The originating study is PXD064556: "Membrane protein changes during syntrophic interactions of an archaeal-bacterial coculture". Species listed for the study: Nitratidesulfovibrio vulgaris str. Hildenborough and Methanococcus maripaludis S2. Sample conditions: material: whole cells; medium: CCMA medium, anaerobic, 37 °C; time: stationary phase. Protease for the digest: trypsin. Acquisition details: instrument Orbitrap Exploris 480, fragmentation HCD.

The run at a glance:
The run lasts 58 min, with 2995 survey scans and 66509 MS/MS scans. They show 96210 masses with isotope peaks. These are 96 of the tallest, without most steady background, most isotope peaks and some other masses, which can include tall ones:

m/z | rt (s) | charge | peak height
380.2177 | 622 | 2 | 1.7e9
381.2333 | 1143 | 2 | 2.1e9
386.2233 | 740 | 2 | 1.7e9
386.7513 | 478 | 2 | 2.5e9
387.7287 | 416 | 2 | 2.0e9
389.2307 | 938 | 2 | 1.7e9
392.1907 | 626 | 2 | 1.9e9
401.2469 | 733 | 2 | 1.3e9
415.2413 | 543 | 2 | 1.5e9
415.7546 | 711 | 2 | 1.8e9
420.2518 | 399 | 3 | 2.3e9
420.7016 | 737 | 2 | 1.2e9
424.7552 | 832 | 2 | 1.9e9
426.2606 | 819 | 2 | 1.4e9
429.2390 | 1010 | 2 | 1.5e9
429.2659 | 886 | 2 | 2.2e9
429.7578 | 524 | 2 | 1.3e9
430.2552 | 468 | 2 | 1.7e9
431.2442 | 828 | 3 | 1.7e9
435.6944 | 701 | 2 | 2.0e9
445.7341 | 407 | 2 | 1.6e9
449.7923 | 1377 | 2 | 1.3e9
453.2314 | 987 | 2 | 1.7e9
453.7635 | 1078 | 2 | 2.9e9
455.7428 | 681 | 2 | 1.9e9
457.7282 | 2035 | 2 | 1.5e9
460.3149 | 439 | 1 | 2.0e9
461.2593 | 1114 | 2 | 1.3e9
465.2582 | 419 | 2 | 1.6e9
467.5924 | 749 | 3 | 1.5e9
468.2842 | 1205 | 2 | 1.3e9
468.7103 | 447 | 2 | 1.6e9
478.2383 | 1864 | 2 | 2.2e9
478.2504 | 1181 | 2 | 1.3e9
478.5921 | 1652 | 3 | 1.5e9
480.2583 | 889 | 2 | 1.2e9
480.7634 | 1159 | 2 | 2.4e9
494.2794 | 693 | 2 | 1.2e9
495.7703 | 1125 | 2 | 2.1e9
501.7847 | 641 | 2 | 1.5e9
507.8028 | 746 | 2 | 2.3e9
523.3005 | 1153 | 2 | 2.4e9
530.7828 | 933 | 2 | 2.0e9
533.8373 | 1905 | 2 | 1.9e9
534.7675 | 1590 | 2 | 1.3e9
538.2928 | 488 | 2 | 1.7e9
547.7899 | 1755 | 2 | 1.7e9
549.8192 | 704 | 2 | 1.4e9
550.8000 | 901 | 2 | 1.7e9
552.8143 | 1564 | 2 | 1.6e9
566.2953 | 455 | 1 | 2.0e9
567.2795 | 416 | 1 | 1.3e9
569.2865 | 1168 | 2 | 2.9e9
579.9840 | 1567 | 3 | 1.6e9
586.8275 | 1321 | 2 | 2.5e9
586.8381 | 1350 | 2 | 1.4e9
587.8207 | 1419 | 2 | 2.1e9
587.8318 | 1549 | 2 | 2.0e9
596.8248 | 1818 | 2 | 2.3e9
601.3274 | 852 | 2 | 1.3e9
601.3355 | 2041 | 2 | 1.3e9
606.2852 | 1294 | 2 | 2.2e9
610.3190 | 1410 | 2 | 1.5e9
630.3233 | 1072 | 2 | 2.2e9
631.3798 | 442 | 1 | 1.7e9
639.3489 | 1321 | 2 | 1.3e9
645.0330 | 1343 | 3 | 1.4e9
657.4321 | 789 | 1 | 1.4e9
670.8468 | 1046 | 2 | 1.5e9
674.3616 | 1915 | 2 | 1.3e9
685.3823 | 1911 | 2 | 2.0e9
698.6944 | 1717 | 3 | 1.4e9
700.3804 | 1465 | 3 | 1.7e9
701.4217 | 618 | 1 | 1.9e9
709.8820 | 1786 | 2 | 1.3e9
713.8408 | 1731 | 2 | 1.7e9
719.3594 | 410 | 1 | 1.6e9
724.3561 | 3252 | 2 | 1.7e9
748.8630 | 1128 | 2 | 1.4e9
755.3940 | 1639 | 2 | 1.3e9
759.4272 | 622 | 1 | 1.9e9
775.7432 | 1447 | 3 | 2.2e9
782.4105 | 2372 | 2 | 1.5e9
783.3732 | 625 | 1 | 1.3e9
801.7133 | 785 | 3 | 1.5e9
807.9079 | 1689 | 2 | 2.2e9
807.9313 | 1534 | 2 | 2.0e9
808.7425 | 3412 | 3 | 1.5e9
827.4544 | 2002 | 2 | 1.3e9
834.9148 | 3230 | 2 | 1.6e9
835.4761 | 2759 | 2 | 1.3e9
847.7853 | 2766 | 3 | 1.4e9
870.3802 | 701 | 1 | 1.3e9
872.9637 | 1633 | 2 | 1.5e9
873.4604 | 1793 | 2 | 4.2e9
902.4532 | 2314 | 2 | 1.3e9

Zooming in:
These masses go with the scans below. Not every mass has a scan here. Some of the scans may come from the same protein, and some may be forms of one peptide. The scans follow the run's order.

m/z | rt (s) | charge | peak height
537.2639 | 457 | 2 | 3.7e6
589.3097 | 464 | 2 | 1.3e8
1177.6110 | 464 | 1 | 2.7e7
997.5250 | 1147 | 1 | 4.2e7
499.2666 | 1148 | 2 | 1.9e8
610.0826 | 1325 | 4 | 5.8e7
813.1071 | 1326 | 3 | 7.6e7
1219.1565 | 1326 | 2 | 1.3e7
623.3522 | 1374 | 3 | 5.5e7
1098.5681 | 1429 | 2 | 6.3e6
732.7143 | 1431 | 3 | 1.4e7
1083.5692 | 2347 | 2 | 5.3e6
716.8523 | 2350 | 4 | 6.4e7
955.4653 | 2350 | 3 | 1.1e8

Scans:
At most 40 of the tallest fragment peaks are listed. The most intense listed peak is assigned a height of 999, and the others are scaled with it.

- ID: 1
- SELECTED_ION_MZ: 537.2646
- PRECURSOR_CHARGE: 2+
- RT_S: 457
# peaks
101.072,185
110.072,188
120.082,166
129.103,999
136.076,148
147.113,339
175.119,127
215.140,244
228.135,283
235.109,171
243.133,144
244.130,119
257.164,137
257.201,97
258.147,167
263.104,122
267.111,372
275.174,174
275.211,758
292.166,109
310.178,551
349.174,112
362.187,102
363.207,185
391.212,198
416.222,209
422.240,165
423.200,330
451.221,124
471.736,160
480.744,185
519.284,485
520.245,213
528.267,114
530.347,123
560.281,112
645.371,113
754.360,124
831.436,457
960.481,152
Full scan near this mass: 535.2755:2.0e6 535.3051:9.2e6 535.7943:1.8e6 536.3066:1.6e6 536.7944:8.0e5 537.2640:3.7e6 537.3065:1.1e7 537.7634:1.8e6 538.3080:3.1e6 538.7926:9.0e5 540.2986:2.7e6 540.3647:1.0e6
Ions assigned:
- y1, 175.119
- y5, 560.281
- y6^2, 349.174
- y7, 754.360
- y8^2, 451.221
- a3, 292.166
- H immonium, 110.072
- F immonium, 120.082
Candidate: ATFGHNSPSR (90%)
From: pyridoxal kinase (DVU_0769, Q72E10, Nitratidesulfovibrio vulgaris)

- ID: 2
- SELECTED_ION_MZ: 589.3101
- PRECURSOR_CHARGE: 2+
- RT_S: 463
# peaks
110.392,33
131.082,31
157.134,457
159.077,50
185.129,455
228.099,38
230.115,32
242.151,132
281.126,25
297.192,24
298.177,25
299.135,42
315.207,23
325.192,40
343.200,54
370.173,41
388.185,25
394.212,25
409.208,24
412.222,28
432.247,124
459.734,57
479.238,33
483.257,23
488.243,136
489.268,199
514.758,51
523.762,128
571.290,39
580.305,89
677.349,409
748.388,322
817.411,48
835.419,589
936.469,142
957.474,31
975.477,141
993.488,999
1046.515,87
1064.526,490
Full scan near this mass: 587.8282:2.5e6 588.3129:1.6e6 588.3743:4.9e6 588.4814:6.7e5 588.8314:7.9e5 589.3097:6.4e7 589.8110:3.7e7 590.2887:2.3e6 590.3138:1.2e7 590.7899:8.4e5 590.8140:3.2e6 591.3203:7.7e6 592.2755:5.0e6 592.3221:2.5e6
Ions assigned:
- y4, 432.247
- y5, 489.268
- y7, 677.349
- y8, 748.388
- y9, 835.419
- y10, 936.469
- y11, 993.488
- y12, 1064.526
- b2, 185.129
- b3, 242.151
- b4, 343.200
- y9-H2O, 817.411
- y9-H2O^2, 409.208
- y10-H2O^2, 459.734
- y11-H2O, 975.477
- y11-H2O^2, 488.243
- y12-H2O, 1046.515
- y12-H2O^2, 523.762
- b4-H2O, 325.192
- b5-H2O, 412.222
- b6-H2O, 483.257
- a2, 157.134
- a4, 315.207
- p-H2O^2, 580.305
- internal GT-CO, 131.082
- internal GT, 159.077
- internal AGT, 230.115
Candidate: IAGTSASTGPSTK (99%)
From: Bacterioferritin (bfr, Q72C87, Nitratidesulfovibrio vulgaris)

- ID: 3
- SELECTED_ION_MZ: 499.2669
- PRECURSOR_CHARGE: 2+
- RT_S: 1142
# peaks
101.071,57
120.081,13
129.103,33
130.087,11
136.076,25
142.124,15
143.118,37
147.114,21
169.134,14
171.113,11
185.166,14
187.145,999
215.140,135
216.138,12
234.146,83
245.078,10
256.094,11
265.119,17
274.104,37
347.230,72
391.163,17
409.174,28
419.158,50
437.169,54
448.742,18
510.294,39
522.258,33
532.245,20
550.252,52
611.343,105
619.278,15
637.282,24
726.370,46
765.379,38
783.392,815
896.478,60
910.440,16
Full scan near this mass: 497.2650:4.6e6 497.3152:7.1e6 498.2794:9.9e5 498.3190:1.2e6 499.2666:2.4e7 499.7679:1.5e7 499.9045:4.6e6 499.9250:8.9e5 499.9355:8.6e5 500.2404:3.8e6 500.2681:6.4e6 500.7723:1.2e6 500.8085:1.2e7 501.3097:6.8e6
Ions assigned:
- y1, 147.114
- y2, 234.146
- y3, 347.230
- y4, 510.294
- y5, 611.343
- y6, 726.370
- y7, 783.392
- y8, 896.478
- y8^2, 448.742
- b2, 215.140
- y1-H2O, 129.103
- y1-NH3, 130.087
- y2-H2O, 216.138
- y7-H2O, 765.379
- a2, 187.145
- internal LG-CO, 143.118
- internal LG, 171.113
- internal GDT-H2O, 256.094
- internal TY, 265.119
- internal GDT, 274.104
- internal GDTY, 437.169
- Y immonium, 136.076
Candidate: TLGDTYLSK (99%)
From: Bacterioferritin (bfr, Q72C87, Nitratidesulfovibrio vulgaris)

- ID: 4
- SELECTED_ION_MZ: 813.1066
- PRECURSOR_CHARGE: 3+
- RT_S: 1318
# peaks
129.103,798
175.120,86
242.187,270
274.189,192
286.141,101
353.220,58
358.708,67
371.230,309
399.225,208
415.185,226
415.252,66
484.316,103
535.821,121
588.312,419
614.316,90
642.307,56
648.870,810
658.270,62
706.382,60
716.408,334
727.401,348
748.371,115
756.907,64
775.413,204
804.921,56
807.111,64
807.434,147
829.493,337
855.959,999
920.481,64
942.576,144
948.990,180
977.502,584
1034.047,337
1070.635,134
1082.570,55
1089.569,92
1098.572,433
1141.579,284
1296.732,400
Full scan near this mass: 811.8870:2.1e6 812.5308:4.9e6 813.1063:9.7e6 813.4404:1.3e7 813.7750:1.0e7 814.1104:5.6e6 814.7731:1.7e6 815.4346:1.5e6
Ions assigned:
- y1, 175.120
- y2, 274.189
- y5, 588.312
- y6, 716.408
- y6^2, 358.708
- y7, 829.493
- y7^2, 415.252
- y8, 942.576
- y10, 1070.635
- y10^2, 535.821
- y12, 1296.732
- y12^2, 648.870
- y13^2, 706.382
- y14^2, 756.907
- y15^2, 807.434
- y16^2, 855.959
- y17^2, 920.481
- y18^2, 948.990
- y19^2, 977.502
- y20^2, 1034.047
- y21^2, 1098.572
- y22^3, 775.413
- b2, 242.187
- b3, 371.230
- b4, 484.316
- b7, 727.401
- b11, 1141.579
- b15^2, 748.371
- b16^2, 804.921
- b21^2, 1082.570
- y21-H2O^2, 1089.569
- b3-H2O, 353.220
- p-H2O^3, 807.111
- internal PTTD, 415.185
Candidate: IKELGGEPTTDPEGAIIKGQEVR (99%)
From: Bacterioferritin (bfr, Q72C87, Nitratidesulfovibrio vulgaris)

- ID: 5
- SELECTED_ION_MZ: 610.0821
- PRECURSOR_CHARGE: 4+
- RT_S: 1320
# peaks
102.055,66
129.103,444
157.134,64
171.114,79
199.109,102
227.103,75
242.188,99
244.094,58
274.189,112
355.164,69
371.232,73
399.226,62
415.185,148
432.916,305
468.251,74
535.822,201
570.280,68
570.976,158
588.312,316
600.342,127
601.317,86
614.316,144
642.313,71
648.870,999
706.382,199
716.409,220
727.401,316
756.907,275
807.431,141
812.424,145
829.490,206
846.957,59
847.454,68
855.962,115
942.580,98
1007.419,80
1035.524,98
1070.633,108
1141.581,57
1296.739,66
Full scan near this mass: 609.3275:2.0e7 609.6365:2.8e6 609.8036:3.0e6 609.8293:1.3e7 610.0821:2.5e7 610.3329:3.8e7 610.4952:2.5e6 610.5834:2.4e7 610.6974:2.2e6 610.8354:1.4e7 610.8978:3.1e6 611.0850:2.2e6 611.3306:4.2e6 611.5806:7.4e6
Same neutral mass as scan 4, in a different charge state and at about the same time. The peaks in common include scan 4's y10, y10^2, y12, y12^2, y13^2, y14^2, y15^2 and y16^2.
Ions assigned:
- y2, 274.189
- y5, 588.312
- y6, 716.409
- y7, 829.490
- y8, 942.580
- y10, 1070.633
- y10^2, 535.822
- y11^2, 600.342
- y12, 1296.739
- y12^2, 648.870
- y12^3, 432.916
- y13^2, 706.382
- y14^2, 756.907
- y15^2, 807.431
- y16^2, 855.962
- y16^3, 570.976
- b2, 242.188
- b3, 371.232
- b7, 727.401
- b11, 1141.581
- y16-H2O^2, 846.957
- y16-NH3^2, 847.454
- internal LG, 171.114
- internal PT, 199.109
- internal EP, 227.103
- internal GGE, 244.094
- internal PEGA, 355.164
- internal PTTD, 415.185
- E immonium, 102.055
Candidate: IKELGGEPTTDPEGAIIKGQEVR (99%)
From: Bacterioferritin (bfr, Q72C87, Nitratidesulfovibrio vulgaris)

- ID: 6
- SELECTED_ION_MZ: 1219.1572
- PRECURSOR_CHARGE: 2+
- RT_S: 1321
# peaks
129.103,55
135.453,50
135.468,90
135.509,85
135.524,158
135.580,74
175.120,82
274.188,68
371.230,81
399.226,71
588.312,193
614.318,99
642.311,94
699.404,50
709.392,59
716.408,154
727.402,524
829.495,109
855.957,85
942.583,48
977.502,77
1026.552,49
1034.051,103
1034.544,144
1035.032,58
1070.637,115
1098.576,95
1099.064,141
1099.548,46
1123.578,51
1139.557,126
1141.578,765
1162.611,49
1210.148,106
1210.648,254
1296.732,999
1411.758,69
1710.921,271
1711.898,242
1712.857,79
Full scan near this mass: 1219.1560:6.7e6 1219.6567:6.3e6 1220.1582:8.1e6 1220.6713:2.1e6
The same neutral mass as scan 5, in a different charge state and at about the same time. Shared peaks include scan 5's y2, y5, y6, y7, y8, y10, y12 and y16^2.
Ions assigned:
- y1, 175.120
- y2, 274.188
- y5, 588.312
- y6, 716.408
- y7, 829.495
- y8, 942.583
- y10, 1070.637
- y12, 1296.732
- y13, 1411.758
- y16, 1710.921
- y16^2, 855.957
- y19^2, 977.502
- y20^2, 1034.051
- y22^2, 1162.611
- b3, 371.230
- b7, 727.402
- b10, 1026.552
- b11, 1141.578
- b7-H2O, 709.392
- b11-H2O, 1123.578
- a7, 699.404
- p-H2O^2, 1210.148
- p-NH3^2, 1210.648
- y20^2 M+1, 1034.544
Candidate: IKELGGEPTTDPEGAIIKGQEVR (99%)
From: Bacterioferritin (bfr, Q72C87, Nitratidesulfovibrio vulgaris)

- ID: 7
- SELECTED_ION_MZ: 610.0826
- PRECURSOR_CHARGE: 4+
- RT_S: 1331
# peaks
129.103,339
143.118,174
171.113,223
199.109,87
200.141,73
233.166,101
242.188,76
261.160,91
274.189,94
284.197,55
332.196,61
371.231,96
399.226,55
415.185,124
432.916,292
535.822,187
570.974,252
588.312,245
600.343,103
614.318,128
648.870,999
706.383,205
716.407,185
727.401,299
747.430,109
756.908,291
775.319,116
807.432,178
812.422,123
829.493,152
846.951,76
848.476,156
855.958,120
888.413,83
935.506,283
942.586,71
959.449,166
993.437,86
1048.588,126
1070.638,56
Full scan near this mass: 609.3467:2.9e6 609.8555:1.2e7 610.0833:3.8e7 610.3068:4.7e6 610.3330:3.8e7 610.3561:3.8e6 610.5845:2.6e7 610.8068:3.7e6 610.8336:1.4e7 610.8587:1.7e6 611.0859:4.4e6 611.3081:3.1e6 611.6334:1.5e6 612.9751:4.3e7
Same neutral mass as scan 6, in a different charge state and at about the same time. The peaks in common include that scan's b7, y2, y5, y6, y7, y8, y10 and y16^2.
Ions assigned:
- y2, 274.189
- y5, 588.312
- y6, 716.407
- y7, 829.493
- y8, 942.586
- y10, 1070.638
- y10^2, 535.822
- y11^2, 600.343
- y12^2, 648.870
- y12^3, 432.916
- y13^2, 706.383
- y14^2, 756.908
- y15^2, 807.432
- y16^2, 855.958
- y16^3, 570.974
- b2, 242.188
- b3, 371.231
- b7, 727.401
- y16-H2O^2, 846.951
- internal LG-CO, 143.118
- internal LG, 171.113
- internal PT, 199.109
- internal PTTD, 415.185
Candidate: IKELGGEPTTDPEGAIIKGQEVR (99%)
From: Bacterioferritin (bfr, Q72C87, Nitratidesulfovibrio vulgaris)

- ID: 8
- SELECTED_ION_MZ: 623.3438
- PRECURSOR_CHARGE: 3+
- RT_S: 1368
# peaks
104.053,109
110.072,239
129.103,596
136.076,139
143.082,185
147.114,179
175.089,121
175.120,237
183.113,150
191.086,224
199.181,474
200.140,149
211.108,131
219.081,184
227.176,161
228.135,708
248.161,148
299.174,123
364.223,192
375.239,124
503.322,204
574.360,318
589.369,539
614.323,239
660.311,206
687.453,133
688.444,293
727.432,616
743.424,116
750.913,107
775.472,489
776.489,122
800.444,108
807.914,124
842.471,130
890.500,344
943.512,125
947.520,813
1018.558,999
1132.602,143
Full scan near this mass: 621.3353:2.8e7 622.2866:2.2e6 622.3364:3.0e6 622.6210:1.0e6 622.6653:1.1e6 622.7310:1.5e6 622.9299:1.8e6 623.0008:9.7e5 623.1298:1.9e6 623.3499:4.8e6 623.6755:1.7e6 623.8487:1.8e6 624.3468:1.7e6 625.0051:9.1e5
Relative to scan 6, the neutral mass is about 569.29 Da lighter. Shifted by that mass: that scan's y6 to 147.114 (y1 here), y12 to 727.432 (y7 here), y13 to 842.471 (y8 here).
Ions assigned:
- y1, 147.114
- y7, 727.432
- y7^2, 364.223
- y8, 842.471
- y9, 943.512
- y1-H2O, 129.103
Candidate: IKELGGEPTTDPEGAIIK (60%)
From: Bacterioferritin (bfr, Q72C87, Nitratidesulfovibrio vulgaris), if the peptide is right
Likely interfering peptide: LNAGDSVTLTVR, charge 2, m/z 623.35; its peaks: y1 175.120, b2 228.135, b3 299.174, y3 375.239, y5 589.369, y7 775.472, y8 890.500, y9 947.520, y10 1018.558, y11 1132.602

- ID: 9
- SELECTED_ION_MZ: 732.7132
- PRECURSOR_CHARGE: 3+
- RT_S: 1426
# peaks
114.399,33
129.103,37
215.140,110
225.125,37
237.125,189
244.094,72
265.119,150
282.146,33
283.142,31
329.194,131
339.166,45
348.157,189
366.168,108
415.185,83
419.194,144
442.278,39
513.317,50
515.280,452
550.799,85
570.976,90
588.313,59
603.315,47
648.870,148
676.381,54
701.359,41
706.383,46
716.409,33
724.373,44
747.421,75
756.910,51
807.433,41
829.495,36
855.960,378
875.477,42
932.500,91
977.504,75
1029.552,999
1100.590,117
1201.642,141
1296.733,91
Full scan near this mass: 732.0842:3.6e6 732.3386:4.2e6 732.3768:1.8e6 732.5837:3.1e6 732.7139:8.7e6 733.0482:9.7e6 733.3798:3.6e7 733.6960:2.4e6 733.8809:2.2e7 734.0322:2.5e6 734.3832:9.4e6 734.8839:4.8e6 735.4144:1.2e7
Compared with scan 4, this peptide measures about 241.18 Da lighter. Recurring here: scan 4's y7, y12, y12^2, y13^2, y14^2, y15^2, y16^2 and y19^2.
Ions assigned:
- y5, 588.313
- y6, 716.409
- y7, 829.495
- y12, 1296.733
- y12^2, 648.870
- y13^2, 706.383
- y14^2, 756.910
- y15^2, 807.433
- y16^2, 855.960
- y19^2, 977.504
- b2-H2O, 225.125
- b3-H2O, 282.146
- b4-H2O, 339.166
- a2, 215.140
- internal GGE, 244.094
- internal PTTD, 415.185
Candidate: ELGGEPTTDPEGAIIKGQEVR (90%)
From: Bacterioferritin (bfr, Q72C87, Nitratidesulfovibrio vulgaris)
Likely interfering peptide: TYTAPGGAAYALPGR, charge 2, m/z 733.38; its peaks: b2 265.119, y3 329.194, b3 366.168, y4 442.278, y5 513.317, y6 676.381, y7 747.421, y9 875.477, y10 932.500, y11 1029.552, y12 1100.590, y13 1201.642

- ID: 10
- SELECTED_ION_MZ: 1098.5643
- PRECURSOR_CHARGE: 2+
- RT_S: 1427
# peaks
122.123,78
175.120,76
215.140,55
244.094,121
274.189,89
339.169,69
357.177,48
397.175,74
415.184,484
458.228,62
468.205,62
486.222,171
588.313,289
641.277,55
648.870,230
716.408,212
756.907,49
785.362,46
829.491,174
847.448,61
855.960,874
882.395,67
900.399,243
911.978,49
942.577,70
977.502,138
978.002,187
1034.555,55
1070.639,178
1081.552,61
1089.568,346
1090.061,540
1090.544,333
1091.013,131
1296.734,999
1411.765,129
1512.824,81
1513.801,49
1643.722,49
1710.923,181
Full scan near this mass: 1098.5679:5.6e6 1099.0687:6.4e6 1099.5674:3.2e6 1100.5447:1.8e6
The same neutral mass as scan 9, in a different charge state and at about the same time. Shared peaks include that scan's y5, y6, y7, y12, y12^2, y14^2, y16^2 and y19^2.
Ions assigned:
- y1, 175.120
- y2, 274.189
- y5, 588.313
- y6, 716.408
- y7, 829.491
- y8, 942.577
- y10, 1070.639
- y12, 1296.734
- y12^2, 648.870
- y13, 1411.765
- y14^2, 756.907
- y16, 1710.923
- y16^2, 855.960
- y19^2, 977.502
- b4, 357.177
- b5, 486.222
- b9, 900.399
- y16-NH3^2, 847.448
- b4-H2O, 339.169
- b9-H2O, 882.395
- a2, 215.140
- a5, 458.228
- p-H2O^2, 1089.568
- p-NH3^2, 1090.061
- internal GGE, 244.094
- internal PTTD, 415.184
- internal PTTDPE, 641.277
- y19^2 M+1, 978.002
Candidate: ELGGEPTTDPEGAIIKGQEVR (99%)
From: Bacterioferritin (bfr, Q72C87, Nitratidesulfovibrio vulgaris)

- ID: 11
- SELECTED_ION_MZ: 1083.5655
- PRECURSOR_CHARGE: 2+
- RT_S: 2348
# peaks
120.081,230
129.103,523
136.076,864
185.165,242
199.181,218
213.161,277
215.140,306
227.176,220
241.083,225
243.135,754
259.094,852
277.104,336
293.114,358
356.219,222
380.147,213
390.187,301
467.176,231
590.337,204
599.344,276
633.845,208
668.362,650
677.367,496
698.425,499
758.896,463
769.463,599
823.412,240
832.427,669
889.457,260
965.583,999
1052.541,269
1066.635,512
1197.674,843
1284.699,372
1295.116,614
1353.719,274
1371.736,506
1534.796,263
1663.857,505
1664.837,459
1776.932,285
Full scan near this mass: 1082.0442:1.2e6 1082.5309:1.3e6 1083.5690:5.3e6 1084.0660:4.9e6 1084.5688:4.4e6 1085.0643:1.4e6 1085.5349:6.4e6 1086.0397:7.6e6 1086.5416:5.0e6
Ions assigned:
- y2, 277.104
- y3, 390.187
- b2, 213.161
- b6, 698.425
- b7, 769.463
- b9, 965.583
- b10, 1066.635
- b11, 1197.674
- b11^2, 599.344
- b12, 1284.699
- b13, 1371.736
- b14, 1534.796
- b15, 1663.857
- b15^2, 832.427
- b16, 1776.932
- y2-H2O, 259.094
- b11-H2O^2, 590.337
- b12-H2O^2, 633.845
- b13-H2O, 1353.719
- b13-H2O^2, 677.367
- b14-H2O^2, 758.896
- b15-H2O^2, 823.412
- a2, 185.165
- internal LL-CO, 199.181
- internal TL, 215.140
- internal LL, 227.176
- internal EL, 243.135
- internal YE, 293.114
- internal ELL, 356.219
- internal SYE, 380.147
- Y immonium, 136.076
Candidate: VLDTLRAPVTMSSYELLEE (99%)
From: pyridoxal kinase (DVU_0769, Q72E10, Nitratidesulfovibrio vulgaris)

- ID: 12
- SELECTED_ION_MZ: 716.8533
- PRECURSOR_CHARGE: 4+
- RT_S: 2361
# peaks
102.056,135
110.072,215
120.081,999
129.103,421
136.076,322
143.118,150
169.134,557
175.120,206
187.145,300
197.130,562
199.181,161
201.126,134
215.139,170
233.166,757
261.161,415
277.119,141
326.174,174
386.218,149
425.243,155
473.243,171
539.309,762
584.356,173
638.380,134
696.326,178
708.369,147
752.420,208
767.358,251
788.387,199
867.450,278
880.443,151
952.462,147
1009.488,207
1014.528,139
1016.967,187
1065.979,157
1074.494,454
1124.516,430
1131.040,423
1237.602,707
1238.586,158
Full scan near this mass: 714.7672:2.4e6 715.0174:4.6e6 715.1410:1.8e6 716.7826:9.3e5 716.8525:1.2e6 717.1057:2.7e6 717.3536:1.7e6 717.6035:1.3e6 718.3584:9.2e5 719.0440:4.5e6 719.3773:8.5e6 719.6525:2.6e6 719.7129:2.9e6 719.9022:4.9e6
Ions assigned:
- y1, 175.120
- y5, 539.309
- y6, 638.380
- y7, 752.420
- y8, 867.450
- y9, 1014.528
- y13^2, 788.387
- y16^2, 952.462
- y17^2, 1016.967
- y18^2, 1074.494
- y19^2, 1131.040
- b2, 261.161
- y18-NH3^2, 1065.979
- b4-H2O, 473.243
- a2, 233.166
- internal TI-CO, 187.145
- internal TI-H2O, 197.130
- internal TI, 215.139
- internal FE, 277.119
- E immonium, 102.056
- H immonium, 110.072
- F immonium, 120.081
- Y immonium, 136.076
Candidate: LFETIIDEEQAHFNYFDNVGGHIR (99%)
From: Bacterioferritin (bfr, Q72C87, Nitratidesulfovibrio vulgaris)

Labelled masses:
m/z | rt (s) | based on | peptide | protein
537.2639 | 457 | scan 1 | ATFGHNSPSR | pyridoxal kinase (Q72E10)
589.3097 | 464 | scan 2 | IAGTSASTGPSTK | bfr
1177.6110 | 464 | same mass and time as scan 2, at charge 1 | IAGTSASTGPSTK | bfr
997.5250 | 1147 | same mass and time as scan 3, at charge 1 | TLGDTYLSK | bfr
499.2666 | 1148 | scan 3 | TLGDTYLSK | bfr
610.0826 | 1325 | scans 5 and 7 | IKELGGEPTTDPEGAIIKGQEVR | bfr
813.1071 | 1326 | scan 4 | IKELGGEPTTDPEGAIIKGQEVR | bfr
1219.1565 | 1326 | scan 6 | IKELGGEPTTDPEGAIIKGQEVR | bfr
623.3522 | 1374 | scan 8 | IKELGGEPTTDPEGAIIK (uncertain) | bfr, if the peptide is right
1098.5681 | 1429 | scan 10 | ELGGEPTTDPEGAIIKGQEVR | bfr
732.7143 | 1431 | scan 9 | ELGGEPTTDPEGAIIKGQEVR | bfr
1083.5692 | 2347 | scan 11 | VLDTLRAPVTMSSYELLEE | pyridoxal kinase (Q72E10)
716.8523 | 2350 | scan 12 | LFETIIDEEQAHFNYFDNVGGHIR | bfr
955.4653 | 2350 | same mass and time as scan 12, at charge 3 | LFETIIDEEQAHFNYFDNVGGHIR | bfr

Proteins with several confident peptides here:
- Scans 1 and 11: 2 peptides of pyridoxal kinase (DVU_0769, Q72E10, Nitratidesulfovibrio vulgaris). These scans cover residues 257-266 and 274-292 of its 292 residues.
- Scans 2, 3, 4, 5, 6, 7, 9, 10 and 12: 5 peptides of Bacterioferritin (bfr, Q72C87, Nitratidesulfovibrio vulgaris). These scans cover residues 69-91 and 126-171 of its 179 residues. Scan 8 may belong here too.